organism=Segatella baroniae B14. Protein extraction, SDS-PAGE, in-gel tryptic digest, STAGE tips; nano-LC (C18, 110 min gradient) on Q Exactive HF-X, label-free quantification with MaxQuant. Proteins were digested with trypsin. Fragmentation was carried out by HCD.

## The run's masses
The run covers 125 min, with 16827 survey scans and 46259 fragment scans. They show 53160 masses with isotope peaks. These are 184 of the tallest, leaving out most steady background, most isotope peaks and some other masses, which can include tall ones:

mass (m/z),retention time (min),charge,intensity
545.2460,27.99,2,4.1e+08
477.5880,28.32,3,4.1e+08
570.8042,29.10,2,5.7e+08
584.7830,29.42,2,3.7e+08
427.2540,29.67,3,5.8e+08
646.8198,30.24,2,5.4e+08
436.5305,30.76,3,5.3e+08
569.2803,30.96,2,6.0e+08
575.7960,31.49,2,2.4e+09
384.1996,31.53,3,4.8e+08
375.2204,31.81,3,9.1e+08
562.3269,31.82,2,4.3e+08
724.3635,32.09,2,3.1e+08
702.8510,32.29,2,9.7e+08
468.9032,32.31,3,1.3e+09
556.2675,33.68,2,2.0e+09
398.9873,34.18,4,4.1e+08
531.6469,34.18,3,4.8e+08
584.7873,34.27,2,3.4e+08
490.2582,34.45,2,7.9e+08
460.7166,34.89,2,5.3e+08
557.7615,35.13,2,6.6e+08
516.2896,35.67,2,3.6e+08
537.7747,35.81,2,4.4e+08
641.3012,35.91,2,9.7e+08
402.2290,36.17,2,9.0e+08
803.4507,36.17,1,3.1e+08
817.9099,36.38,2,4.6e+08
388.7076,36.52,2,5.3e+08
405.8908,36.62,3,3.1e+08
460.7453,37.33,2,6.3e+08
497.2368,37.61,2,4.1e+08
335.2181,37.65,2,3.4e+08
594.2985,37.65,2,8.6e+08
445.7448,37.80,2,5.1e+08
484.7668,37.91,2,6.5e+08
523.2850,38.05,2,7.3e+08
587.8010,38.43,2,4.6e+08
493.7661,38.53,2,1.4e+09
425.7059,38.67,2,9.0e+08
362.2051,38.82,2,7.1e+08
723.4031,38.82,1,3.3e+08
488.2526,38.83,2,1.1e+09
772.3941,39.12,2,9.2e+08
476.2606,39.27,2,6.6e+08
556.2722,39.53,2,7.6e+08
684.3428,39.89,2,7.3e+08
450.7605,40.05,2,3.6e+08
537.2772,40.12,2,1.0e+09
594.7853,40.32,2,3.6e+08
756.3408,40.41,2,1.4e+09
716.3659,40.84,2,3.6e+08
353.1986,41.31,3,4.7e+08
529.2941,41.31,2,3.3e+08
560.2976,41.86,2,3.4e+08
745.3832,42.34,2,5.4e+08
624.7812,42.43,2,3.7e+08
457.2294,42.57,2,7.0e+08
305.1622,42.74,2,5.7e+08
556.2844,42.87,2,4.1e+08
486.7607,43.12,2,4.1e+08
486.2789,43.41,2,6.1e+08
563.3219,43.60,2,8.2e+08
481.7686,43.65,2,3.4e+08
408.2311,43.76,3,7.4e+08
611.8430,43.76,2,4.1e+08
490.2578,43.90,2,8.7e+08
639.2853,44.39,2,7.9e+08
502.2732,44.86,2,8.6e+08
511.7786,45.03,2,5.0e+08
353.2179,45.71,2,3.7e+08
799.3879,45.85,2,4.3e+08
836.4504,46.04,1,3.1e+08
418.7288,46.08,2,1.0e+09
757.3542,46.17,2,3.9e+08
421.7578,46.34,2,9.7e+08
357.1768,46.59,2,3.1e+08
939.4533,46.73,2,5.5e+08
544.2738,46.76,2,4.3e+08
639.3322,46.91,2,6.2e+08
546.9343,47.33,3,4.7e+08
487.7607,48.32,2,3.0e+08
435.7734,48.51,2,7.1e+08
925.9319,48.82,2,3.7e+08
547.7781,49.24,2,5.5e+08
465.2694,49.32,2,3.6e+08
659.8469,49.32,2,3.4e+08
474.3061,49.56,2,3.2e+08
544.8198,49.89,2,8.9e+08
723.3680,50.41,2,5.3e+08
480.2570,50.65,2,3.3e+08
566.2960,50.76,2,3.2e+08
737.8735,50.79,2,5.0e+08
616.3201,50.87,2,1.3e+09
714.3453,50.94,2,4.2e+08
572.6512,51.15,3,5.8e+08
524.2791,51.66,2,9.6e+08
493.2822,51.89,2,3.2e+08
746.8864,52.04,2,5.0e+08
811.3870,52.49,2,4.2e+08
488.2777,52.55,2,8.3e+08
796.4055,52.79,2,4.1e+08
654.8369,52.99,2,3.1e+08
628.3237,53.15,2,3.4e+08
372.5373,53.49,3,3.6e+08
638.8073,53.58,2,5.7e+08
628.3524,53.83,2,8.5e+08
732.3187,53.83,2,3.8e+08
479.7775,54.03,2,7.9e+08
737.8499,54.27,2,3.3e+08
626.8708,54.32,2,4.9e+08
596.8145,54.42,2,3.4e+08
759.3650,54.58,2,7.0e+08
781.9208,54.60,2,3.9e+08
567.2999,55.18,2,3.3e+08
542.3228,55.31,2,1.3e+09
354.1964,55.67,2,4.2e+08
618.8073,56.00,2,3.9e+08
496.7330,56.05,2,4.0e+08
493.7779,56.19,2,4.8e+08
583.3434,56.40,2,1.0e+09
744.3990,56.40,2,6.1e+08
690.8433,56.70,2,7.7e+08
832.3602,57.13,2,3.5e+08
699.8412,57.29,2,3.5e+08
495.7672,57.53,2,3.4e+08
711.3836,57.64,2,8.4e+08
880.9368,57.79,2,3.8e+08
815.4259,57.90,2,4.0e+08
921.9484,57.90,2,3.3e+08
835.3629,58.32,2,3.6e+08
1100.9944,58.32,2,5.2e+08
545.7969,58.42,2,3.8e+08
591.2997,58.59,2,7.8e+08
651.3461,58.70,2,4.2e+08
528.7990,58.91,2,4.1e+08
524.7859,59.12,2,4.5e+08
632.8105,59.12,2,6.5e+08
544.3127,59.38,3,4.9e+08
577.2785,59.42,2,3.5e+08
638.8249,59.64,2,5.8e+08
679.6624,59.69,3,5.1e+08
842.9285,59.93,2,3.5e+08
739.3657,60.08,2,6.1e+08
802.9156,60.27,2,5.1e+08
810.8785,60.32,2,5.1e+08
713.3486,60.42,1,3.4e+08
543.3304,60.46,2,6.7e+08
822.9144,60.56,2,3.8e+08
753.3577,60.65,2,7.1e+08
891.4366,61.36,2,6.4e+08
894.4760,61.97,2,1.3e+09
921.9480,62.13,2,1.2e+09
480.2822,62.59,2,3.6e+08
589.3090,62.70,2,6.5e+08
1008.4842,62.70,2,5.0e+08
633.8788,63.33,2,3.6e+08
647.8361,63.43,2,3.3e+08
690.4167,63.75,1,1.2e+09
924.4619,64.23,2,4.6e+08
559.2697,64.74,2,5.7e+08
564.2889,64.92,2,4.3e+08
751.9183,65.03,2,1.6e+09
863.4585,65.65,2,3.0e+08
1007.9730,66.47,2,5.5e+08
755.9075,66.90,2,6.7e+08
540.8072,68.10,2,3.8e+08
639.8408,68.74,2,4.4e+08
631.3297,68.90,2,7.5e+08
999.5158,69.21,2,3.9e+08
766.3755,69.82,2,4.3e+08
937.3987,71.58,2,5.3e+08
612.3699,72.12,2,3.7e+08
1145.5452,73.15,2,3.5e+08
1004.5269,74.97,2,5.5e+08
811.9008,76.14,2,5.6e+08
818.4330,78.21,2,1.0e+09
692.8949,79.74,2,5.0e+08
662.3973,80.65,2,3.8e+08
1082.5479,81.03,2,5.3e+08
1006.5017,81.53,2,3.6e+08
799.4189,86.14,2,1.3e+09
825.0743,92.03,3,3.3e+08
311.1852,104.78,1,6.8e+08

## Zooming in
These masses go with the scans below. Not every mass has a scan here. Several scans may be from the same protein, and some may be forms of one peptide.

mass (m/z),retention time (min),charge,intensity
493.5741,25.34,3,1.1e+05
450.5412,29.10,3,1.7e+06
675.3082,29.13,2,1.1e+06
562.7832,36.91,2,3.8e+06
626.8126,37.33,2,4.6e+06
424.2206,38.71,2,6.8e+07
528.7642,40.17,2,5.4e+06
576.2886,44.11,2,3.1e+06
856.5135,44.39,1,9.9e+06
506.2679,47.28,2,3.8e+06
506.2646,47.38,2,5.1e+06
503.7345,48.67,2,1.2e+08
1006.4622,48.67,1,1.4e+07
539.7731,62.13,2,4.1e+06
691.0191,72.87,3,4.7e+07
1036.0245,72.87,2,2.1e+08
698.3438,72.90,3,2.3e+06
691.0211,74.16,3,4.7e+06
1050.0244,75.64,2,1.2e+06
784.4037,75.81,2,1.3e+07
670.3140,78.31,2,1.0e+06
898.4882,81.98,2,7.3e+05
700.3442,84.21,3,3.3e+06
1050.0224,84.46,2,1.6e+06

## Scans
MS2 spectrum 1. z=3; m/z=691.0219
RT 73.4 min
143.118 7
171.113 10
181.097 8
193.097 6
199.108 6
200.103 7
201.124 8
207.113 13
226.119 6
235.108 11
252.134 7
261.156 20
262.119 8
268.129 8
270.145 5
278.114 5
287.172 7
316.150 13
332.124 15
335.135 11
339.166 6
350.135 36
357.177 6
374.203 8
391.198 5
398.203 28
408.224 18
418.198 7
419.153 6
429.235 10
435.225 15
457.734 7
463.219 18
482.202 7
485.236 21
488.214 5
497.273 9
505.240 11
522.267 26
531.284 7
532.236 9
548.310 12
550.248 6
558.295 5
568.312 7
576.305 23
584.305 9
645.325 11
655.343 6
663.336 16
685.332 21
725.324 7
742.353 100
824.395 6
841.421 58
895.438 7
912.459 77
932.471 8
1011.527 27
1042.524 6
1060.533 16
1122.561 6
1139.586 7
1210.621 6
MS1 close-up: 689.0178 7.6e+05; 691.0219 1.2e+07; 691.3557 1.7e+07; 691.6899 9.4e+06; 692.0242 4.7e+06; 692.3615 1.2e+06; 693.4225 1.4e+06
What it could be:
#1 FSDLLSPTAQVAVGYNFNK - 99%
Labelled peaks: 143.12 is int(VA-28) | 171.11 is int(VA) | 181.10 is int(PT-18) | 199.11 is int(PT) | 200.10 is int(AQ) | 201.12 is int(LS) | 207.11 is a2 | 235.11 is b2 | 252.13 is int(PTA-18) | 261.16 is y2 | 262.12 is int(NF) | 270.15 is int(PTA) | 278.11 is int(YN) | 316.15 is int(SDL) | 332.12 is b3-18 | 335.14 is int(GYN) | 350.14 is b3 | 357.18 is int(SPTA) | 391.20 is y3-17 | 398.20 is int(PTAQ) | 408.22 is y3 | 429.24 is int(SDLL) | 435.23 is a4 | 463.22 is b4 | 482.20 is int(GYNF) | 497.27 is int(PTAQV) | 505.24 is y4-17 | 522.27 is y4 | 548.31 is a5 | 558.30 is b5-18 | 568.31 is int(PTAQVA) | 576.31 is b5 | 645.33 is b6-18 | 663.34 is b6 | 685.33 is y5 | 725.32 is y6-17 | 742.35 is y6 | 824.40 is y7-17 | 841.42 is y7 | 895.44 is y8-17 | 912.46 is y8 | 932.47 is b9 | 1011.53 is y9 | 1042.52 is b10-18 | 1060.53 is b10 | 1122.56 is y10-17 | 1139.59 is y10 | 1210.62 is y11

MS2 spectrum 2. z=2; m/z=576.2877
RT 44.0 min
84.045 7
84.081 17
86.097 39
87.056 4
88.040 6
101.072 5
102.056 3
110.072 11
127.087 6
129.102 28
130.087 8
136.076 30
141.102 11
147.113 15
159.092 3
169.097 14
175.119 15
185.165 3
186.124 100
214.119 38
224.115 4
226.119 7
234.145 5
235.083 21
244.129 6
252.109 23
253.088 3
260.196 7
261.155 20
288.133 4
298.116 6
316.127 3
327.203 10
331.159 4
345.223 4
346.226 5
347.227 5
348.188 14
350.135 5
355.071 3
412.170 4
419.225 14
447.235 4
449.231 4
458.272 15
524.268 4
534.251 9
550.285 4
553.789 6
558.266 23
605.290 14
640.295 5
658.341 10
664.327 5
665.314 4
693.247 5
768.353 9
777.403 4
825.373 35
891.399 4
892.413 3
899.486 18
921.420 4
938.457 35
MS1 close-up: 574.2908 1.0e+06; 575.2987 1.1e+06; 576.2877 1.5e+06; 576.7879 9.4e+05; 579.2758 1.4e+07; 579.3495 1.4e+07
What it could be:
#1 NVLGYADANSK - 99%
Labelled peaks: 84.08 is K-17 immonium | 86.10 is L/I immonium | 87.06 is a1 | 88.04 is D immonium | 129.10 is y1-18 | 130.09 is y1-17 | 136.08 is Y immonium | 147.11 is y1 | 186.12 is a2 | 214.12 is b2 | 234.15 is y2 | 327.20 is b3 | 331.16 is y3-17 | 348.19 is y3 | 350.14 is int(YAD) | 419.23 is y4 | 534.25 is y5 | 605.29 is y6 | 768.35 is y7 | 825.37 is y8 | 938.46 is y9

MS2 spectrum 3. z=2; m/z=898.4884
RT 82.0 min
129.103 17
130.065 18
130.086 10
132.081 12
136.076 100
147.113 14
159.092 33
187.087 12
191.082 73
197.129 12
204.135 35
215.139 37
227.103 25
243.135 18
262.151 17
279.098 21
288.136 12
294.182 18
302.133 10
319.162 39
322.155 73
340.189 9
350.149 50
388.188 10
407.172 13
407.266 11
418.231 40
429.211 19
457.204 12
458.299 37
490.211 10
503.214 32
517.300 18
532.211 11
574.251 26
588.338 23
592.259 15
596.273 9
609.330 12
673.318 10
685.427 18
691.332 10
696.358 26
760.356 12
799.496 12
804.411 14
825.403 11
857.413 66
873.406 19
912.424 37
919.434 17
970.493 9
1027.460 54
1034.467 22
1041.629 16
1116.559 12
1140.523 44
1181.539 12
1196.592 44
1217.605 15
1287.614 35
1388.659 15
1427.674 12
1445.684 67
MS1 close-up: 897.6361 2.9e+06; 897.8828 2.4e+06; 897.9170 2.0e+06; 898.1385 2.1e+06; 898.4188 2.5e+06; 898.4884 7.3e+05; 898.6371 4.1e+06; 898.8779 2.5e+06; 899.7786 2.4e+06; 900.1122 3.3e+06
What it could be:
#1 NPESDLVEIVEIPTLK - 90%
Labelled peaks: 129.10 is y1-18 | 130.09 is y1-17 | 147.11 is y1 | 458.30 is y4 | 799.50 is y7 | 1041.63 is y9
Likely interfering peptide: YWGTFLDSESSDLFK, charge 2, m/z 897.91; its peaks: 294.18 is y2 | 350.15 is b2 | 407.17 is b3 | 407.27 is y3 | 696.36 is y6 | 825.40 is y7 | 1027.46 is y9 | 1287.61 is y11 | 1388.66 is y12 | 1445.68 is y13

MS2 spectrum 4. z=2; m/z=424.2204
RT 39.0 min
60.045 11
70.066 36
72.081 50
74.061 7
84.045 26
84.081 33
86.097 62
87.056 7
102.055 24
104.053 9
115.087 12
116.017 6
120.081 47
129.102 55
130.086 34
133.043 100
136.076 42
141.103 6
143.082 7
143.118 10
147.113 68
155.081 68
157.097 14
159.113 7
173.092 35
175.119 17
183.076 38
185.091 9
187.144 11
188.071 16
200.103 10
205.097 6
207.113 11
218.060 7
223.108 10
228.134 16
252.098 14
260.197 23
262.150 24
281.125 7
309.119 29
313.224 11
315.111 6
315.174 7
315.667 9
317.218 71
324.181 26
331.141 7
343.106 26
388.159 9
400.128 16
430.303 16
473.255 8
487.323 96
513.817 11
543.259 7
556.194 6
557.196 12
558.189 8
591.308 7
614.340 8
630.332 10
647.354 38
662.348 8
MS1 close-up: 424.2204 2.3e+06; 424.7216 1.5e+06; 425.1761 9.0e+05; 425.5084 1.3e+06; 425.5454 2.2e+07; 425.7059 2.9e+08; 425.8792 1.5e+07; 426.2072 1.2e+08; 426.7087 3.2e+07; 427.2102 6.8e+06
What it could be: unidentified

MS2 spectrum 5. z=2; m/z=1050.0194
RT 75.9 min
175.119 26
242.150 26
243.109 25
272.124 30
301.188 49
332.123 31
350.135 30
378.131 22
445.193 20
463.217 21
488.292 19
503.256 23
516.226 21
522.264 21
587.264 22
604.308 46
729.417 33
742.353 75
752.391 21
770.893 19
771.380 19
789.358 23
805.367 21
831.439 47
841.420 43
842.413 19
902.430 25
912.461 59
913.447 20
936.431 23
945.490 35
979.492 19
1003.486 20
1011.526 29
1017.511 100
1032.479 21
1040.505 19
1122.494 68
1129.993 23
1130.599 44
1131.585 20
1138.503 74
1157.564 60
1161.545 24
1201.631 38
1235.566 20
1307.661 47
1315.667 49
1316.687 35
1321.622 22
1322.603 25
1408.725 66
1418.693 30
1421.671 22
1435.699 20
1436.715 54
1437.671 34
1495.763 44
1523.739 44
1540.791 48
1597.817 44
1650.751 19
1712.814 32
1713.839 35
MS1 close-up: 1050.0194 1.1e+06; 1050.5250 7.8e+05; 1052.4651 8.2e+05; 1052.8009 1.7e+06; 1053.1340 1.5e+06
What it could be:
#1 FSDLLS[Formyl]PTAQVAVGYNFNK - 40%
#2 FSDLLSPT[Formyl]AQVAVGYNFNK - 35%
#3 something unlisted - 25%
The fragments leave the site open.
Labelled peaks, taking the likeliest candidate: 332.12 is b3-18 | 350.14 is b3 | 463.22 is b4 | 522.26 is y4 | 742.35 is y6 | 841.42 is y7 | 912.46 is y8 | 1011.53 is y9 | 1408.73 is y13 | 1523.74 is y14

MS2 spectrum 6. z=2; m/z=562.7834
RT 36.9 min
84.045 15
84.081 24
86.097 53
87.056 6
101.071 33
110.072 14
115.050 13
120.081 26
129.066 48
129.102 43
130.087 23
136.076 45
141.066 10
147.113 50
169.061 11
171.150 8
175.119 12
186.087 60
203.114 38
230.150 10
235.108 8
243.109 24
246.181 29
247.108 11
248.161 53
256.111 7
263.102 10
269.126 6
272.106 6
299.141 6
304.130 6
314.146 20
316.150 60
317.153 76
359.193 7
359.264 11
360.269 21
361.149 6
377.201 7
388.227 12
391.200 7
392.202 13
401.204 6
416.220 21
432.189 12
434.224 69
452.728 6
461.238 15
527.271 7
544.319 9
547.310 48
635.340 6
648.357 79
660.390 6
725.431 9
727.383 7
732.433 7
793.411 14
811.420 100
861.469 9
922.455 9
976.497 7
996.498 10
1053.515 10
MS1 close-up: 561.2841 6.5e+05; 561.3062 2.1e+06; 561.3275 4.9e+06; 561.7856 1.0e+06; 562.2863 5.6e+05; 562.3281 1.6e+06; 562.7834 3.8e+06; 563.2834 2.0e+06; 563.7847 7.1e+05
What it could be:
#1 AGGQYTLGETK - 99%
Labelled peaks: 84.05 is E-18 immonium | 84.08 is K-17 immonium | 86.10 is L/I immonium | 87.06 is int(GG-28) | 101.07 is a2 | 115.05 is int(GG) | 129.07 is b2 | 129.10 is y1-18 | 130.09 is y1-17 | 136.08 is Y immonium | 147.11 is y1 | 186.09 is b3 | 230.15 is y2-18 | 243.11 is int(GGQ) | 248.16 is y2 | 314.15 is b4 | 359.19 is y3-18 | 377.20 is y3 | 401.20 is int(TLGE) | 434.22 is y4 | 461.24 is y8-18^2 | 547.31 is y5 | 648.36 is y6 | 793.41 is y7-18 | 811.42 is y7 | 922.46 is y8-17 | 996.50 is y9 | 1053.52 is y10

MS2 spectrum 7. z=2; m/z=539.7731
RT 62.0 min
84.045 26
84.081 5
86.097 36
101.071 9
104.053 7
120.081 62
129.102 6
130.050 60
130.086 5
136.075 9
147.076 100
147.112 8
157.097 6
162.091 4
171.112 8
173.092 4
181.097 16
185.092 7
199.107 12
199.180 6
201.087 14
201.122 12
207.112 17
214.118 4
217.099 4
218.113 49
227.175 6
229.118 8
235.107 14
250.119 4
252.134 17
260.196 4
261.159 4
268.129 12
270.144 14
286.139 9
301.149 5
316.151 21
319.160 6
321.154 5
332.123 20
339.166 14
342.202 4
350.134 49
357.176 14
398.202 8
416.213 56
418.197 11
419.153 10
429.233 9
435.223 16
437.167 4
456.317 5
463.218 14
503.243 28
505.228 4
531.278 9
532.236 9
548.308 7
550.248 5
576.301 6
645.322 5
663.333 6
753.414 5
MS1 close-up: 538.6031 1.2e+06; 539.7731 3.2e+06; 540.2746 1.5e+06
Relative to scan 1, the neutral mass is about 992.51 Da lighter. Shared peaks include scan 1's b2, b3, b4, b5 and b6. Moved by the same mass: scan 1's y10 to 147.08 (y1 here), y11 to 218.11 (y2 here).
What it could be:
#1 FSDLLSPTAQ - 99%
Labelled peaks: 84.05 is Q-17 immonium | 86.10 is L/I immonium | 101.07 is Q immonium | 120.08 is F immonium | 130.05 is y1-17 | 147.08 is y1 | 157.10 is int(SP-28) | 171.11 is int(PT-28) | 173.09 is int(TA) | 181.10 is int(PT-18) | 185.09 is int(SP) | 199.11 is int(PT) | 199.18 is int(LL-28) | 201.09 is y2-17 | 201.12 is int(LS) | 207.11 is a2 | 217.10 is b2-18 | 218.11 is y2 | 227.18 is int(LL) | 229.12 is int(DL) | 235.11 is b2 | 252.13 is int(PTA-18) | 268.13 is int(SPT-18) | 270.14 is int(PTA) | 286.14 is int(SPT) | 301.15 is y3-18 | 316.15 is int(SDL) | 319.16 is y3 | 332.12 is b3-18 | 342.20 is int(DLL) | 350.13 is b3 | 357.18 is int(SPTA) | 398.20 is y4-18 | 416.21 is y4 | 429.23 is int(SDLL) | 435.22 is a4 | 463.22 is b4 | 503.24 is y5 | 548.31 is a5 | 576.30 is b5 | 645.32 is b6-18 | 663.33 is b6

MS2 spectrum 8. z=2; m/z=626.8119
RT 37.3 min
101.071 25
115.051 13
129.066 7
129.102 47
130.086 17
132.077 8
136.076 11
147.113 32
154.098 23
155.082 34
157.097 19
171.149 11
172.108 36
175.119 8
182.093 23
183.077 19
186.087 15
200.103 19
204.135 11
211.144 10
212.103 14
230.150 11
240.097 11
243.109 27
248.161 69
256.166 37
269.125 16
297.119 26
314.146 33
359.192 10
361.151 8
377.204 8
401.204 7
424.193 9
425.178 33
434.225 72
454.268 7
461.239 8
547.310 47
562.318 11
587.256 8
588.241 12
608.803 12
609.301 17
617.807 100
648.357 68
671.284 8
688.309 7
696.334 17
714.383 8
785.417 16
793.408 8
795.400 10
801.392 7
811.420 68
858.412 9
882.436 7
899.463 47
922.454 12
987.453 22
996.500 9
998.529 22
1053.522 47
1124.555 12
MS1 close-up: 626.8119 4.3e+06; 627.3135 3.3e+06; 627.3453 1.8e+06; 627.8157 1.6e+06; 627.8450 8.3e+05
Against scan 6, the neutral mass is about 128.06 Da heavier. Shared peaks include that scan's y2, y3, y4, y5, y6, y7, y9 and y10. Shifted by that mass: that scan's b3 to 314.15 (b4 here).
What it could be:
#1 QAGGQYTLGETK - 99%
Labelled peaks: 101.07 is a1 | 115.05 is int(GG) | 129.07 is int(AG) | 129.10 is y1-18 | 130.09 is y1-17 | 136.08 is Y immonium | 147.11 is y1 | 172.11 is a2 | 182.09 is b2-18 | 183.08 is b2-17 | 186.09 is int(GQ) | 200.10 is b2 | 230.15 is y2-18 | 240.10 is b3-17 | 243.11 is int(GGQ) | 248.16 is y2 | 297.12 is b4-17 | 314.15 is b4 | 359.19 is y3-18 | 377.20 is y3 | 401.20 is int(TLGE) | 424.19 is b5-18 | 425.18 is b5-17 | 434.23 is y4 | 461.24 is y8-18^2 | 547.31 is y5 | 587.26 is b6-18 | 588.24 is b6-17 | 617.81 is precursor-18^2 | 648.36 is y6 | 688.31 is b7-18 | 793.41 is y7-18 | 801.39 is b8-18 | 811.42 is y7 | 858.41 is b9-18 | 922.45 is y8-17 | 987.45 is b10-18 | 996.50 is y9 | 1053.52 is y10 | 1124.56 is y11

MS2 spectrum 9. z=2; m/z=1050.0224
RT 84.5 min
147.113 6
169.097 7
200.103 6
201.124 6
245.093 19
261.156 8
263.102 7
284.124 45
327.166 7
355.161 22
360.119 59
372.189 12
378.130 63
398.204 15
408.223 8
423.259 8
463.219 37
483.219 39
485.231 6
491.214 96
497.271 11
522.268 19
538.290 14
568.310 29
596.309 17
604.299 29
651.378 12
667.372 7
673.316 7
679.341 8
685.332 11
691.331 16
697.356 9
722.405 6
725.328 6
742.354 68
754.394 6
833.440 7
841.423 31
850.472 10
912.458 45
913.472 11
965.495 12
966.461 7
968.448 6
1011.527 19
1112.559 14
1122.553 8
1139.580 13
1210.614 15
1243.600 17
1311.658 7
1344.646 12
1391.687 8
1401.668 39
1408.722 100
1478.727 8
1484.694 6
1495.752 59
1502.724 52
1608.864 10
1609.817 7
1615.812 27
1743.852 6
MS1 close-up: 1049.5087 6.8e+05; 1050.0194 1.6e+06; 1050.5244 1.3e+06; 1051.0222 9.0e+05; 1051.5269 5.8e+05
Compared with scan 1, the neutral mass is about 27.99 Da heavier. Shared peaks include scan 1's y4, y5, y6, y7, y8, y9, y10 and y11. Moved by the same mass: that scan's b3 to 378.13, b4 to 491.21, b5 to 604.30, b6 to 691.33.
What it could be:
#1 [Formyl]-FSDLLSPTAQVAVGYNFNK - 70%
#2 FS[Formyl]DLLSPTAQVAVGYNFNK - 20%
The fragments leave the site open.
Labelled peaks, taking the likeliest candidate: 147.11 is y1 | 200.10 is int(AQ) | 201.12 is int(LS) | 245.09 is b2-18 | 261.16 is y2 | 263.10 is b2 | 360.12 is b3-18 | 378.13 is b3 | 398.20 is int(PTAQ) | 408.22 is y3 | 463.22 is a4 | 491.21 is b4 | 497.27 is int(PTAQV) | 522.27 is y4 | 568.31 is int(PTAQVA) | 604.30 is b5 | 673.32 is b6-18 | 685.33 is y5 | 691.33 is b6 | 725.33 is y6-17 | 742.35 is y6 | 841.42 is y7 | 912.46 is y8 | 1011.53 is y9 | 1122.55 is y10-17 | 1139.58 is y10 | 1210.61 is y11 | 1311.66 is y12 | 1391.69 is y13-17 | 1408.72 is y13 | 1478.73 is y14-17 | 1495.75 is y14

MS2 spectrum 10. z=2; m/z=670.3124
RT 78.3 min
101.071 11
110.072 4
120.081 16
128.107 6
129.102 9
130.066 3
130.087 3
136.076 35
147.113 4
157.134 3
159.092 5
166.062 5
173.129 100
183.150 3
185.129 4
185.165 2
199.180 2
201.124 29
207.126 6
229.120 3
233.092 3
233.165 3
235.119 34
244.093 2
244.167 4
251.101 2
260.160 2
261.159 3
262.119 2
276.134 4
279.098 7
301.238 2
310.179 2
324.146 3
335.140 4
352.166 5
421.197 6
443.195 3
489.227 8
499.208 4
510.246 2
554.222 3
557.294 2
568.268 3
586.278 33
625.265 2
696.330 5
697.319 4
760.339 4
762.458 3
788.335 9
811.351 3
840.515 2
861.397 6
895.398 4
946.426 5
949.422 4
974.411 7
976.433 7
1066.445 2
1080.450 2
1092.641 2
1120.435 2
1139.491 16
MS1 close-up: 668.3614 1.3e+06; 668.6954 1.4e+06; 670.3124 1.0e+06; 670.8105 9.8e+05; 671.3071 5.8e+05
What it could be:
#1 TVYDFQPHWF - 99%
Labelled peaks: 101.07 is Q immonium | 110.07 is H immonium | 120.08 is F immonium | 136.08 is Y immonium | 159.09 is W immonium | 173.13 is a2 | 201.12 is b2 | 207.13 is int(PH-28) | 235.12 is int(PH) | 251.10 is int(YD-28) | 276.13 is int(FQ) | 279.10 is int(YD) | 324.15 is int(HW) | 352.17 is y2 | 421.20 is int(PHW) | 489.23 is y3 | 510.25 is int(FQPH) | 554.22 is int(YDFQ) | 568.27 is y4-18 | 586.28 is y4 | 976.43 is y7 | 1139.49 is y8

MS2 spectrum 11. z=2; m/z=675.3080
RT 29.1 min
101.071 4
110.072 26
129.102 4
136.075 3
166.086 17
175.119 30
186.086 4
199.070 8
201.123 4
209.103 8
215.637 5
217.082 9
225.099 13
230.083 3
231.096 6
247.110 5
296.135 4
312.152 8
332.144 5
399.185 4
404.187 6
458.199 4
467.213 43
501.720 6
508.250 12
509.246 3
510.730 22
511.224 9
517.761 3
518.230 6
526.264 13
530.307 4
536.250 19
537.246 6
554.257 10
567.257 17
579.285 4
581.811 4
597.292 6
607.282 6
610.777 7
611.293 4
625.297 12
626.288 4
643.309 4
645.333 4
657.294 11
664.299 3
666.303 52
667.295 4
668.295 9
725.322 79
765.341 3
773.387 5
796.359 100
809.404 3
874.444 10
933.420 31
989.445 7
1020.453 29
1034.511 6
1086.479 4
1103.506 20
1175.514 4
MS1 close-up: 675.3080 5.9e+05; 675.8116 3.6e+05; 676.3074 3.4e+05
What it could be:
#1 ESLSHAGTYNDR - 99%
Labelled peaks: 110.07 is H immonium | 136.08 is Y immonium | 175.12 is y1 | 199.07 is b2-18 | 201.12 is int(SL) | 209.10 is int(HA) | 217.08 is b2 | 225.10 is int(SH) | 296.14 is int(SHA) | 312.15 is b3-18 | 399.19 is b4-18 | 404.19 is y3 | 467.21 is y8^2 | 501.72 is y9-18^2 | 510.73 is y9^2 | 526.26 is a5 | 536.25 is b5-18 | 554.26 is b5 | 567.26 is y4 | 607.28 is b6-18 | 625.30 is b6 | 664.30 is b7-18 | 666.30 is precursor-18^2 | 668.30 is y5 | 725.32 is y6 | 796.36 is y7 | 933.42 is y8 | 1020.45 is y9
Likely interfering peptide: VM[Oxidation]NDTQDQNIR, charge 2, m/z 675.31; its peaks: 247.11 is b2 | 530.31 is y4 | 645.33 is y5 | 773.39 is y6 | 874.44 is y7 | 1103.51 is y9

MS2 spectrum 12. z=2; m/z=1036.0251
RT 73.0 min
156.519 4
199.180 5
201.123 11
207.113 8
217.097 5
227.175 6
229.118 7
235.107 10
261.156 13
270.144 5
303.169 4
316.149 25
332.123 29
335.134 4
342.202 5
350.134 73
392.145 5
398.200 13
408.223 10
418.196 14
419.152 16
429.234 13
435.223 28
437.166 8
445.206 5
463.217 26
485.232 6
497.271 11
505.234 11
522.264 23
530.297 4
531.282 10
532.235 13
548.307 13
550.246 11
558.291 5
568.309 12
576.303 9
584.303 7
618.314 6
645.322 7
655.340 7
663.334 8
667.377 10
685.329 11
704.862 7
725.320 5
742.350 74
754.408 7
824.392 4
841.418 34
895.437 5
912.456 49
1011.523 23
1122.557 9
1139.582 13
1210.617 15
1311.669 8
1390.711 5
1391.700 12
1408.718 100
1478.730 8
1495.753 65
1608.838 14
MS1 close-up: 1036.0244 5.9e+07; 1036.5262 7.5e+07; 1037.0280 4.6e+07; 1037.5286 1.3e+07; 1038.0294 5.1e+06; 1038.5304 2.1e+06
Same neutral mass as scan 1, in a different charge state and at about the same time. Recurring here: scan 1's y4, y5, y6, y7, y8, y9, y10 and y11.
What it could be:
#1 FSDLLSPTAQVAVGYNFNK - 99%
Labelled peaks: 199.18 is int(LL-28) | 201.12 is int(LS) | 207.11 is a2 | 217.10 is b2-18 | 227.18 is int(LL) | 229.12 is int(DL) | 235.11 is b2 | 261.16 is y2 | 270.14 is int(PTA) | 316.15 is int(SDL) | 332.12 is b3-18 | 335.13 is int(GYN) | 342.20 is int(DLL) | 350.13 is b3 | 398.20 is int(PTAQ) | 408.22 is y3 | 429.23 is int(SDLL) | 435.22 is a4 | 445.21 is b4-18 | 463.22 is b4 | 497.27 is int(PTAQV) | 522.26 is y4 | 548.31 is a5 | 558.29 is b5-18 | 568.31 is int(PTAQVA) | 576.30 is b5 | 645.32 is b6-18 | 663.33 is b6 | 685.33 is y5 | 704.86 is y13^2 | 725.32 is y6-17 | 742.35 is y6 | 824.39 is y7-17 | 841.42 is y7 | 895.44 is y8-17 | 912.46 is y8 | 1011.52 is y9 | 1122.56 is y10-17 | 1139.58 is y10 | 1210.62 is y11 | 1311.67 is y12 | 1390.71 is y13-18 | 1391.70 is y13-17 | 1408.72 is y13 | 1478.73 is y14-17 | 1495.75 is y14 | 1608.84 is y15

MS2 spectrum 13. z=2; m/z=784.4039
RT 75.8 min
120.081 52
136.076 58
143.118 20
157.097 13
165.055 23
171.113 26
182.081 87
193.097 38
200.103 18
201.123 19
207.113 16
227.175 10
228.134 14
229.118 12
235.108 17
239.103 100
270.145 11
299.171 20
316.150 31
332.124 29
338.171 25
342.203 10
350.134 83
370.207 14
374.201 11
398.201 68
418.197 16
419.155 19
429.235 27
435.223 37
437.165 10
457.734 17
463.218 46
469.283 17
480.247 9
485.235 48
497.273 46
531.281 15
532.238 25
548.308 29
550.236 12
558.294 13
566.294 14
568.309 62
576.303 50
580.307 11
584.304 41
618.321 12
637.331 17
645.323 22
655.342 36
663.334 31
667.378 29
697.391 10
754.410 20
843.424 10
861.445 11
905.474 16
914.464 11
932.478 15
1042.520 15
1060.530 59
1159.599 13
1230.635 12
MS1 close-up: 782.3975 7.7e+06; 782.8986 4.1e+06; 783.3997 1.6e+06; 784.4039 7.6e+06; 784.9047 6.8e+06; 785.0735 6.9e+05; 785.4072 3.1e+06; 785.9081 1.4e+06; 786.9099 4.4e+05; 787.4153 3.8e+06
Against scan 7, the neutral mass is about 489.26 Da heavier. Shared peaks include that scan's b2, b3, b4, b5 and b6. Moved by the same mass: that scan's y4 to 905.47 (y9 here).
What it could be:
#1 FSDLLSPTAQVAVGY - 99%
Labelled peaks: 120.08 is F immonium | 136.08 is Y immonium | 143.12 is int(VA-28) | 157.10 is int(VG) | 171.11 is int(VA) | 182.08 is y1 | 200.10 is int(AQ) | 201.12 is int(LS) | 207.11 is a2 | 227.18 is int(LL) | 228.13 is int(QV) | 229.12 is int(DL) | 235.11 is b2 | 239.10 is y2 | 270.15 is int(PTA) | 299.17 is int(AQV) | 316.15 is int(SDL) | 332.12 is b3-18 | 338.17 is y3 | 342.20 is int(DLL) | 350.13 is b3 | 370.21 is int(AQVA) | 398.20 is int(PTAQ) | 429.24 is int(SDLL) | 435.22 is a4 | 463.22 is b4 | 497.27 is int(PTAQV) | 548.31 is a5 | 558.29 is b5-18 | 568.31 is int(PTAQVA) | 576.30 is b5 | 645.32 is b6-18 | 663.33 is b6 | 843.42 is b8-18 | 905.47 is y9 | 914.46 is b9-18 | 932.48 is b9 | 1042.52 is b10-18 | 1060.53 is b10 | 1159.60 is b11 | 1230.64 is b12

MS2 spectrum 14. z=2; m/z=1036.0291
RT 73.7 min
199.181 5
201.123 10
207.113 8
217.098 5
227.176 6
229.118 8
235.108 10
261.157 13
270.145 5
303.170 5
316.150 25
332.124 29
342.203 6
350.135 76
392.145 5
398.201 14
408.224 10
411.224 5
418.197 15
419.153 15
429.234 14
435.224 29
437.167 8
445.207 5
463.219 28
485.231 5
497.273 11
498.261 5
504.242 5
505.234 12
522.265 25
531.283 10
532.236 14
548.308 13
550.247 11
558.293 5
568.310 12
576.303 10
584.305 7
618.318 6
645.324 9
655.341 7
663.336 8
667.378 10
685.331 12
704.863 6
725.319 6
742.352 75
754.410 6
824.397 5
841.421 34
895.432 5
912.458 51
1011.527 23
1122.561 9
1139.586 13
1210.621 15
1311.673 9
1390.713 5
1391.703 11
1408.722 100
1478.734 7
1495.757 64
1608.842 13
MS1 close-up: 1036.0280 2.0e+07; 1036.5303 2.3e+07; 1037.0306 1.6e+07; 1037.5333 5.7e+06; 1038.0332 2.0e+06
Same neutral mass as scan 1, in a different charge state and at about the same time. Shared peaks include scan 1's y4, y5, y6, y7, y8, y9, y10 and y11.
What it could be:
#1 FSDLLSPTAQVAVGYNFNK - 99%
Labelled peaks: 199.18 is int(LL-28) | 201.12 is int(LS) | 207.11 is a2 | 217.10 is b2-18 | 227.18 is int(LL) | 229.12 is int(DL) | 235.11 is b2 | 261.16 is y2 | 270.15 is int(PTA) | 316.15 is int(SDL) | 332.12 is b3-18 | 342.20 is int(DLL) | 350.14 is b3 | 398.20 is int(PTAQ) | 408.22 is y3 | 429.23 is int(SDLL) | 435.22 is a4 | 445.21 is b4-18 | 463.22 is b4 | 497.27 is int(PTAQV) | 522.27 is y4 | 548.31 is a5 | 558.29 is b5-18 | 568.31 is int(PTAQVA) | 576.30 is b5 | 645.32 is b6-18 | 663.34 is b6 | 685.33 is y5 | 704.86 is y13^2 | 725.32 is y6-17 | 742.35 is y6 | 824.40 is y7-17 | 841.42 is y7 | 895.43 is y8-17 | 912.46 is y8 | 1011.53 is y9 | 1122.56 is y10-17 | 1139.59 is y10 | 1210.62 is y11 | 1311.67 is y12 | 1390.71 is y13-18 | 1391.70 is y13-17 | 1408.72 is y13 | 1478.73 is y14-17 | 1495.76 is y14 | 1608.84 is y15

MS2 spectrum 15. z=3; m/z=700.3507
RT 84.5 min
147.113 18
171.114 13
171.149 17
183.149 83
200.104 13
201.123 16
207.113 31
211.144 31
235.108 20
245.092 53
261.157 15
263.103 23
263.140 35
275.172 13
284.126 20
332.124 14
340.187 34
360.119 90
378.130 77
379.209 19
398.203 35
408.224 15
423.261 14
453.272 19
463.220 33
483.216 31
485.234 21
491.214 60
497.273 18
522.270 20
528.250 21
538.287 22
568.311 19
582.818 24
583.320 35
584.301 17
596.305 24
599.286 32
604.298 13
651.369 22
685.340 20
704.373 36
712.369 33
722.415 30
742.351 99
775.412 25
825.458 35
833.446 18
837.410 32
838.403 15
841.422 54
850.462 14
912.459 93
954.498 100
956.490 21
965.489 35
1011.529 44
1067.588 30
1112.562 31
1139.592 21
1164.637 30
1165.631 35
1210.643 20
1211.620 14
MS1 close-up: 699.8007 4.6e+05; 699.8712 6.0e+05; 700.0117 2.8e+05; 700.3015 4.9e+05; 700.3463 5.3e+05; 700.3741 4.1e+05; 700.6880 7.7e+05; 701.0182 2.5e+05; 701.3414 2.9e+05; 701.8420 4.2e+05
Relative to scan 1, the neutral mass is about 27.99 Da heavier. Recurring here: scan 1's y3, y4, y5, y6, y7, y8, y9 and y10. Moved by the same mass: scan 1's b3 to 378.13, b4 to 491.21, b5 to 604.30.
What it could be:
#1 [Formyl]-FSDLLSPTAQVAVGYNFNK - 80%
#2 FS[Formyl]DLLSPTAQVAVGYNFNK - 10%
The fragments leave the site open.
Labelled peaks, taking the likeliest candidate: 147.11 is y1 | 235.11 is a2 | 245.09 is b2-18 | 261.16 is y2 | 263.10 is b2 | 360.12 is b3-18 | 378.13 is b3 | 398.20 is int(PTAQ) | 408.22 is y3 | 463.22 is a4 | 491.21 is b4 | 497.27 is int(PTAQV) | 522.27 is y4 | 568.31 is int(PTAQVA) | 604.30 is b5 | 685.34 is y5 | 742.35 is y6 | 841.42 is y7 | 912.46 is y8 | 1011.53 is y9 | 1139.59 is y10

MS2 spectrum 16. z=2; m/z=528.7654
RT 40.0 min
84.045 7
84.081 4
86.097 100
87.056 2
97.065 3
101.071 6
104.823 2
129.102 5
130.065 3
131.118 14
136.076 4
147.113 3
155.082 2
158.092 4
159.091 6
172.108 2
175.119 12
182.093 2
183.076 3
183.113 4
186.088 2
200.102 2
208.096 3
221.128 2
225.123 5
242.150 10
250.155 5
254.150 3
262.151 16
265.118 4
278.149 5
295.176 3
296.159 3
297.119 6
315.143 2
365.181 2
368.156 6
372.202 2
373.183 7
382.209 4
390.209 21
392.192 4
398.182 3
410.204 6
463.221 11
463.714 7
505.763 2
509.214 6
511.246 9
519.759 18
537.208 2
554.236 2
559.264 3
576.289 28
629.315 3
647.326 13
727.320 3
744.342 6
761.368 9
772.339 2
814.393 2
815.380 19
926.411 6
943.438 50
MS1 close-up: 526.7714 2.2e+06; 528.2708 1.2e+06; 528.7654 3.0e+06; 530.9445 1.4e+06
What it could be:
#1 LQ[Ammonia-loss]ANAWQSR - 35%
#2 LQAN[Ammonia-loss]AWQSR - 35%
#3 something unlisted - 30%
The fragments leave the site open.
Labelled peaks, taking the likeliest candidate: 84.05 is Q-17 immonium | 86.10 is L/I immonium | 87.06 is N immonium | 101.07 is Q immonium | 155.08 is int(Q[Ammonia-loss]A-28) | 158.09 is y1-17 | 159.09 is W immonium | 175.12 is y1 | 183.08 is int(Q[Ammonia-loss]A) | 186.09 is int(AN) | 208.10 is b2-17 | 225.12 is b2 | 262.15 is y2 | 278.15 is b3-18 | 296.16 is b3 | 297.12 is int(Q[Ammonia-loss]AN) | 315.14 is int(WQ) | 368.16 is int(Q[Ammonia-loss]ANA) | 372.20 is y3-18 | 373.18 is y3-17 | 382.21 is a4 | 390.21 is y3 | 392.19 is b4-18 | 410.20 is b4 | 463.71 is y8-17^2 | 519.76 is precursor-18^2 | 559.26 is y4-17 | 576.29 is y4 | 629.32 is y5-18 | 647.33 is y5 | 744.34 is y6-17 | 761.37 is y6 | 814.39 is y7-18 | 815.38 is y7-17 | 926.41 is y8-17 | 943.44 is y8

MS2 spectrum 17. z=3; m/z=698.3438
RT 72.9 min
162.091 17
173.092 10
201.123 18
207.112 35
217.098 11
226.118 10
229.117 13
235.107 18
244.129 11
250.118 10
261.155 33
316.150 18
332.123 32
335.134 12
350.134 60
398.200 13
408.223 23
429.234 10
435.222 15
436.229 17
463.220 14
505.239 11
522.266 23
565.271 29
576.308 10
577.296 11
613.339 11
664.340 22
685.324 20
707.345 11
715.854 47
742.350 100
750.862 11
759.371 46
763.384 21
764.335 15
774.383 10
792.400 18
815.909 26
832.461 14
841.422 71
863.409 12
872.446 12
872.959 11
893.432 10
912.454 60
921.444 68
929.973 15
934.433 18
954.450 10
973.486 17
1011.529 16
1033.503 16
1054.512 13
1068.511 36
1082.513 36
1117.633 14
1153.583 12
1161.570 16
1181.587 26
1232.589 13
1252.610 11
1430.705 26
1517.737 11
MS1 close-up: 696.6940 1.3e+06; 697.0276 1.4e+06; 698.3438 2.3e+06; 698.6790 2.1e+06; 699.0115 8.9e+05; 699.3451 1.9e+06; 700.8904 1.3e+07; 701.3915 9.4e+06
What it could be: not identified

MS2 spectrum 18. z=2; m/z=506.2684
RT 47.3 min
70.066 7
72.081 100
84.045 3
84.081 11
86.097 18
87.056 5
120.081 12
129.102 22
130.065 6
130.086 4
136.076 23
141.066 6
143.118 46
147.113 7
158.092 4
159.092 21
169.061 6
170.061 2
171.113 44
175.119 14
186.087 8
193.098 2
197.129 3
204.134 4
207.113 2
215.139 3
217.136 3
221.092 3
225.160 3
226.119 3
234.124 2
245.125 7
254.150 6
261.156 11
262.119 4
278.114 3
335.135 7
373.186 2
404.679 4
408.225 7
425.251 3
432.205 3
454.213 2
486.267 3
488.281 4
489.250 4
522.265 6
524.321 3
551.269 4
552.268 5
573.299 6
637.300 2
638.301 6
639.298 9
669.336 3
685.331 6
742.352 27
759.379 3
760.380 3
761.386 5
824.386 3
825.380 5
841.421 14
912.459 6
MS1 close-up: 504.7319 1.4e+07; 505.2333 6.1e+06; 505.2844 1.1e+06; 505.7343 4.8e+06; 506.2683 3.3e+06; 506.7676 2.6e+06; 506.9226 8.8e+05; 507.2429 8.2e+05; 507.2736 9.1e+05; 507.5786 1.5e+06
Relative to scan 12, the neutral mass is about 1059.51 Da lighter. Recurring here: that scan's y2, y3, y4, y5, y6, y7 and y8.
What it could be:
#1 VAVGYNFNK - 99%
Labelled peaks: 72.08 is V immonium | 84.08 is K-17 immonium | 87.06 is N immonium | 120.08 is F immonium | 129.10 is y1-18 | 130.09 is y1-17 | 136.08 is Y immonium | 143.12 is a2 | 147.11 is y1 | 171.11 is b2 | 193.10 is int(GY-28) | 221.09 is int(GY) | 234.12 is int(NF-28) | 261.16 is y2 | 262.12 is int(NF) | 278.11 is int(YN) | 335.14 is int(GYN) | 408.23 is y3 | 522.27 is y4 | 685.33 is y5 | 742.35 is y6 | 841.42 is y7 | 912.46 is y8

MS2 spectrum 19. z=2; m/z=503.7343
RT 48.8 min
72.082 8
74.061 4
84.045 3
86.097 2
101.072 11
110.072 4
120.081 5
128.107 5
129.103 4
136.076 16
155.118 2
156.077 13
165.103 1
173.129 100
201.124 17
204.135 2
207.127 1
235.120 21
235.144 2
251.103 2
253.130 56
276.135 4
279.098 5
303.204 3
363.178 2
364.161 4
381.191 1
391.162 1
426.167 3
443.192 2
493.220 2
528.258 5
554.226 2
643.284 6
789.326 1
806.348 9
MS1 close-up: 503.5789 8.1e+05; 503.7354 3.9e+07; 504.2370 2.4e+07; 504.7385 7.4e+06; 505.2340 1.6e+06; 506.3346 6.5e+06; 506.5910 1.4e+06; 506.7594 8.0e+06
Against scan 10, this peptide measures about 333.16 Da lighter. Recurring here: scan 10's b2. Moved by the same mass: that scan's y3 to 156.08 (y1 here), y4 to 253.13 (y2 here), y7 to 643.28 (y5 here), y8 to 806.35 (y6 here).
What it could be:
#1 TVYDFQPH - 99%
Labelled peaks: 72.08 is V immonium | 74.06 is a1 | 84.05 is Q-17 immonium | 101.07 is Q immonium | 110.07 is H immonium | 120.08 is F immonium | 136.08 is Y immonium | 156.08 is y1 | 173.13 is a2 | 201.12 is b2 | 235.12 is y2-18 | 251.10 is int(YD-28) | 253.13 is y2 | 276.14 is int(FQ) | 279.10 is int(YD) | 363.18 is y3-18 | 364.16 is y3-17 | 381.19 is y3 | 391.16 is int(DFQ) | 426.17 is int(YDF) | 528.26 is y4 | 554.23 is int(YDFQ) | 643.28 is y5 | 789.33 is y6-17 | 806.35 is y6

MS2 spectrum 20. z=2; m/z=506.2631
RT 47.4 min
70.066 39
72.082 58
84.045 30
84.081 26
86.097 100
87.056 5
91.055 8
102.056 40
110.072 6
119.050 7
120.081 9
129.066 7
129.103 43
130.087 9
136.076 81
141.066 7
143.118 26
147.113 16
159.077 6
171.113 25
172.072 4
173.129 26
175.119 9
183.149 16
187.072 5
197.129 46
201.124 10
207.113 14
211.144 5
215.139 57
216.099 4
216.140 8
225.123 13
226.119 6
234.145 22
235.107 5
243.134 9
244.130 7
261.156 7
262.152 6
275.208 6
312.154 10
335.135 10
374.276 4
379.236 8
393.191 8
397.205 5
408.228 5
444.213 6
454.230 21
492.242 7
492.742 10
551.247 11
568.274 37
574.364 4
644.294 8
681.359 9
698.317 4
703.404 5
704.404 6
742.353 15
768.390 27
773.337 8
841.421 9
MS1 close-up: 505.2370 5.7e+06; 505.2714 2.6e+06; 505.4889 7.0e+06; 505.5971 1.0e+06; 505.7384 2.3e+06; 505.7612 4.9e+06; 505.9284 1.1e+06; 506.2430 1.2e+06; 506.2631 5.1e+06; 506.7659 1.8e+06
What it could be:
#1 ELSLNGYSK picked at isotope +1 - 90%
Labelled peaks: 84.05 is E-18 immonium | 84.08 is K-17 immonium | 86.10 is L/I immonium | 87.06 is N immonium | 102.06 is a1 | 129.10 is y1-18 | 130.09 is y1-17 | 136.08 is Y immonium | 147.11 is y1 | 172.07 is int(NG) | 173.13 is int(LS-28) | 201.12 is int(LS) | 215.14 is a2 | 225.12 is b2-18 | 234.15 is y2 | 243.13 is b2 | 312.15 is b3-18 | 335.14 is int(NGY) | 397.21 is y3 | 454.23 is y4 | 551.25 is y5-17 | 568.27 is y5 | 681.36 is y6 | 768.39 is y7

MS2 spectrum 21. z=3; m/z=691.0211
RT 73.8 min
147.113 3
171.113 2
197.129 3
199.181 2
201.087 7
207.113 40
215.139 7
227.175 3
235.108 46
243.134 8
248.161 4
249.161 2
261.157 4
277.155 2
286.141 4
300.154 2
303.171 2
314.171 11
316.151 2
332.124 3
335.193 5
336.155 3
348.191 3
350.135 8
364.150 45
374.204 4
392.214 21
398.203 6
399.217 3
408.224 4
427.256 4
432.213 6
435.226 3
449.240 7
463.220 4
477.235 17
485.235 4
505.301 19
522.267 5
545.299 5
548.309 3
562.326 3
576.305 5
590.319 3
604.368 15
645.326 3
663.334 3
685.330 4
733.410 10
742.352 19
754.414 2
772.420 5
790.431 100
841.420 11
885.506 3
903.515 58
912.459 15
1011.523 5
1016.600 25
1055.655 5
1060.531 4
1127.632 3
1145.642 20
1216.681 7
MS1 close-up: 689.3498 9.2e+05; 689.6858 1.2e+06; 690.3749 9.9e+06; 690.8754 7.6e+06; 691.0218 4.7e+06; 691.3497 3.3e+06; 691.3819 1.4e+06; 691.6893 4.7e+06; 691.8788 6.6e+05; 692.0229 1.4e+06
Same neutral mass as scan 14, in a different charge state and at about the same time. Recurring here: scan 14's y2, y3, y4, y5, y6, y7, y8 and y9.
What it could be:
#1 FSDLLSPTAQVAVGYNFNK - 99%
Labelled peaks: 147.11 is y1 | 207.11 is a2 | 235.11 is b2 | 261.16 is y2 | 286.14 is int(SPT) | 316.15 is int(SDL) | 332.12 is b3-18 | 350.14 is b3 | 398.20 is int(PTAQ) | 408.22 is y3 | 435.23 is a4 | 463.22 is b4 | 522.27 is y4 | 548.31 is a5 | 576.31 is b5 | 645.33 is b6-18 | 663.33 is b6 | 685.33 is y5 | 742.35 is y6 | 841.42 is y7 | 912.46 is y8 | 1011.52 is y9 | 1060.53 is b10
Likely interfering peptide: YAELLGEVLGSTK, charge 2, m/z 690.37; its peaks: 248.16 is y2 | 335.19 is y3 | 364.15 is b3 | 392.21 is y4 | 477.24 is b4 | 505.30 is y5 | 590.32 is b5 | 604.37 is y6 | 733.41 is y7 | 790.43 is y8 | 903.52 is y9 | 1016.60 is y10 | 1145.64 is y11 | 1216.68 is y12

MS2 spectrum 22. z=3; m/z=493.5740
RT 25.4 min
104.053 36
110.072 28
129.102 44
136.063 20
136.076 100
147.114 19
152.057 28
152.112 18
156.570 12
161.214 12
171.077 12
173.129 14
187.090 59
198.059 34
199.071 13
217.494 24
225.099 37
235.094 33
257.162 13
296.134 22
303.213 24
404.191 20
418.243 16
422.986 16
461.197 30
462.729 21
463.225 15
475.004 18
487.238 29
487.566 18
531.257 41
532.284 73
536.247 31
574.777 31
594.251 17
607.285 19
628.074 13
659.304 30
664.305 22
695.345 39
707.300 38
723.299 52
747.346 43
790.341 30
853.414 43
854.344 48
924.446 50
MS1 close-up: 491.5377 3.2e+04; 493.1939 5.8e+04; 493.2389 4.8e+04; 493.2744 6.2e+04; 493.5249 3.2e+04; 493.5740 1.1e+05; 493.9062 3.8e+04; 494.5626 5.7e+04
What it could be:
#1 ESLSHAGTYNDRK picked at isotope +1 - 99%
Labelled peaks: 110.07 is H immonium | 129.10 is y1-18 | 136.08 is Y immonium | 147.11 is y1 | 152.11 is y2^2 | 199.07 is b2-18 | 225.10 is int(SH) | 296.13 is int(SHA) | 303.21 is y2 | 418.24 is y3 | 462.73 is y8^2 | 487.24 is precursor-18^3 | 487.57 is precursor-17^3 | 531.26 is y9^2 | 532.28 is y4 | 536.25 is b5-18 | 574.78 is y10^2 | 607.29 is b6-18 | 664.31 is b7-18 | 695.35 is y5 | 853.41 is y7 | 924.45 is y8

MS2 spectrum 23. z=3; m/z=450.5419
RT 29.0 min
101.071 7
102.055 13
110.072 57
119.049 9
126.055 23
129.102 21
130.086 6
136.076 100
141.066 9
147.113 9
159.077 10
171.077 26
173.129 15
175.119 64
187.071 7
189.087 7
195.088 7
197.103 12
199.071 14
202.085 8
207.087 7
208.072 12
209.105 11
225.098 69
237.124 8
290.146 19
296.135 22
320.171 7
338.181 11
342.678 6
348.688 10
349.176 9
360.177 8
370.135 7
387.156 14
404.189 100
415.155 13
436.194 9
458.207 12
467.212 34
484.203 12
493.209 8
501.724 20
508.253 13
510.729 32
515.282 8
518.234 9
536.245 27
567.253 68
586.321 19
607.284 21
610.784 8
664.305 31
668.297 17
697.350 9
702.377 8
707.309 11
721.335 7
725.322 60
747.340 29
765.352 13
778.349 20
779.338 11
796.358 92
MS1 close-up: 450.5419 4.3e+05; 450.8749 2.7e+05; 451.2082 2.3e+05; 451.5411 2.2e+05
The same neutral mass as scan 11, at another charge and at about the same time. Shared peaks include that scan's y1, y3, y4, y5, y6, y7, y8^2 and y9^2.
What it could be:
#1 ESLSHAGTYNDR - 99%
Labelled peaks: 102.06 is a1 | 110.07 is H immonium | 136.08 is Y immonium | 141.07 is int(GT-18) | 159.08 is int(GT) | 175.12 is y1 | 189.09 is a2 | 197.10 is int(SH-28) | 199.07 is b2-18 | 207.09 is int(SH-18) | 209.11 is int(HA) | 225.10 is int(SH) | 290.15 is y2 | 296.14 is int(SHA) | 320.17 is int(LSH-18) | 338.18 is int(LSH) | 404.19 is y3 | 458.21 is y8-18^2 | 467.21 is y8^2 | 501.72 is y9-18^2 | 510.73 is y9^2 | 536.25 is b5-18 | 567.25 is y4 | 607.28 is b6-18 | 610.78 is y11^2 | 664.31 is b7-18 | 668.30 is y5 | 707.31 is y6-18 | 725.32 is y6 | 765.35 is b8-18 | 778.35 is y7-18 | 779.34 is y7-17 | 796.36 is y7

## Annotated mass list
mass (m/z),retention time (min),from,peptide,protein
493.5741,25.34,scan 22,ESLSHAGTYNDRK picked at isotope +1,pyrG
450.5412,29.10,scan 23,ESLSHAGTYNDR,pyrG
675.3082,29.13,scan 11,ESLSHAGTYNDR,pyrG
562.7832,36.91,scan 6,AGGQYTLGETK,Major outer membrane protein OmpA (D8DWD3)
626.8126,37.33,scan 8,QAGGQYTLGETK,Major outer membrane protein OmpA (D8DWD3)
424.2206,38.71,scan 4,no label,-
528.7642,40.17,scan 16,LQ[Ammonia-loss]ANAWQSR (only a guess),"Major outer membrane protein OmpA (D8DWD3), if the peptide is right"
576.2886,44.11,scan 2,NVLGYADANSK,pyrG
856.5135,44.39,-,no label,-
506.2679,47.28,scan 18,VAVGYNFNK,Major outer membrane protein OmpA (D8DWD3)
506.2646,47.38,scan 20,ELSLNGYSK picked at isotope +1,-
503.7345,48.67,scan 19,TVYDFQPH,Major outer membrane protein OmpA (D8DWD3)
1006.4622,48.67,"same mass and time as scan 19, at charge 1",TVYDFQPH,Major outer membrane protein OmpA (D8DWD3)
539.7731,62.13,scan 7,FSDLLSPTAQ,Major outer membrane protein OmpA (D8DWD3)
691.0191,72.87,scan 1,FSDLLSPTAQVAVGYNFNK,Major outer membrane protein OmpA (D8DWD3)
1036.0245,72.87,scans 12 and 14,FSDLLSPTAQVAVGYNFNK,Major outer membrane protein OmpA (D8DWD3)
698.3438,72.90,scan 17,no label,-
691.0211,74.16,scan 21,FSDLLSPTAQVAVGYNFNK,Major outer membrane protein OmpA (D8DWD3)
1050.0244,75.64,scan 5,FSDLLS[Formyl]PTAQVAVGYNFNK (only a guess),"Major outer membrane protein OmpA (D8DWD3), if the peptide is right"
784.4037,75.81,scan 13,FSDLLSPTAQVAVGY,Major outer membrane protein OmpA (D8DWD3)
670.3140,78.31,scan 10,TVYDFQPHWF,Major outer membrane protein OmpA (D8DWD3)
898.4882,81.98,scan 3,NPESDLVEIVEIPTLK,pyrG
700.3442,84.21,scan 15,[Formyl]-FSDLLSPTAQVAVGYNFNK (site uncertain),Major outer membrane protein OmpA (D8DWD3)
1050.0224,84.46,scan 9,[Formyl]-FSDLLSPTAQVAVGYNFNK (site uncertain),Major outer membrane protein OmpA (D8DWD3)

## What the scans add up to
- Scans 1, 6, 7, 8, 9, 10, 12, 13, 14, 15, 18, 19 and 21: 8 peptides of Major outer membrane protein OmpA (PBR_1963, D8DWD3, Segatella baroniae). These scans cover residues 27-36 and 40-70 of its 373 residues. Scans 5 and 16 may belong here too.
- Scans 2, 3, 11, 22 and 23: 4 peptides of CTP synthase (pyrG, D8DWZ2, Segatella baroniae). These scans cover residues 312-324, 395-405 and 485-500 of its 534 residues.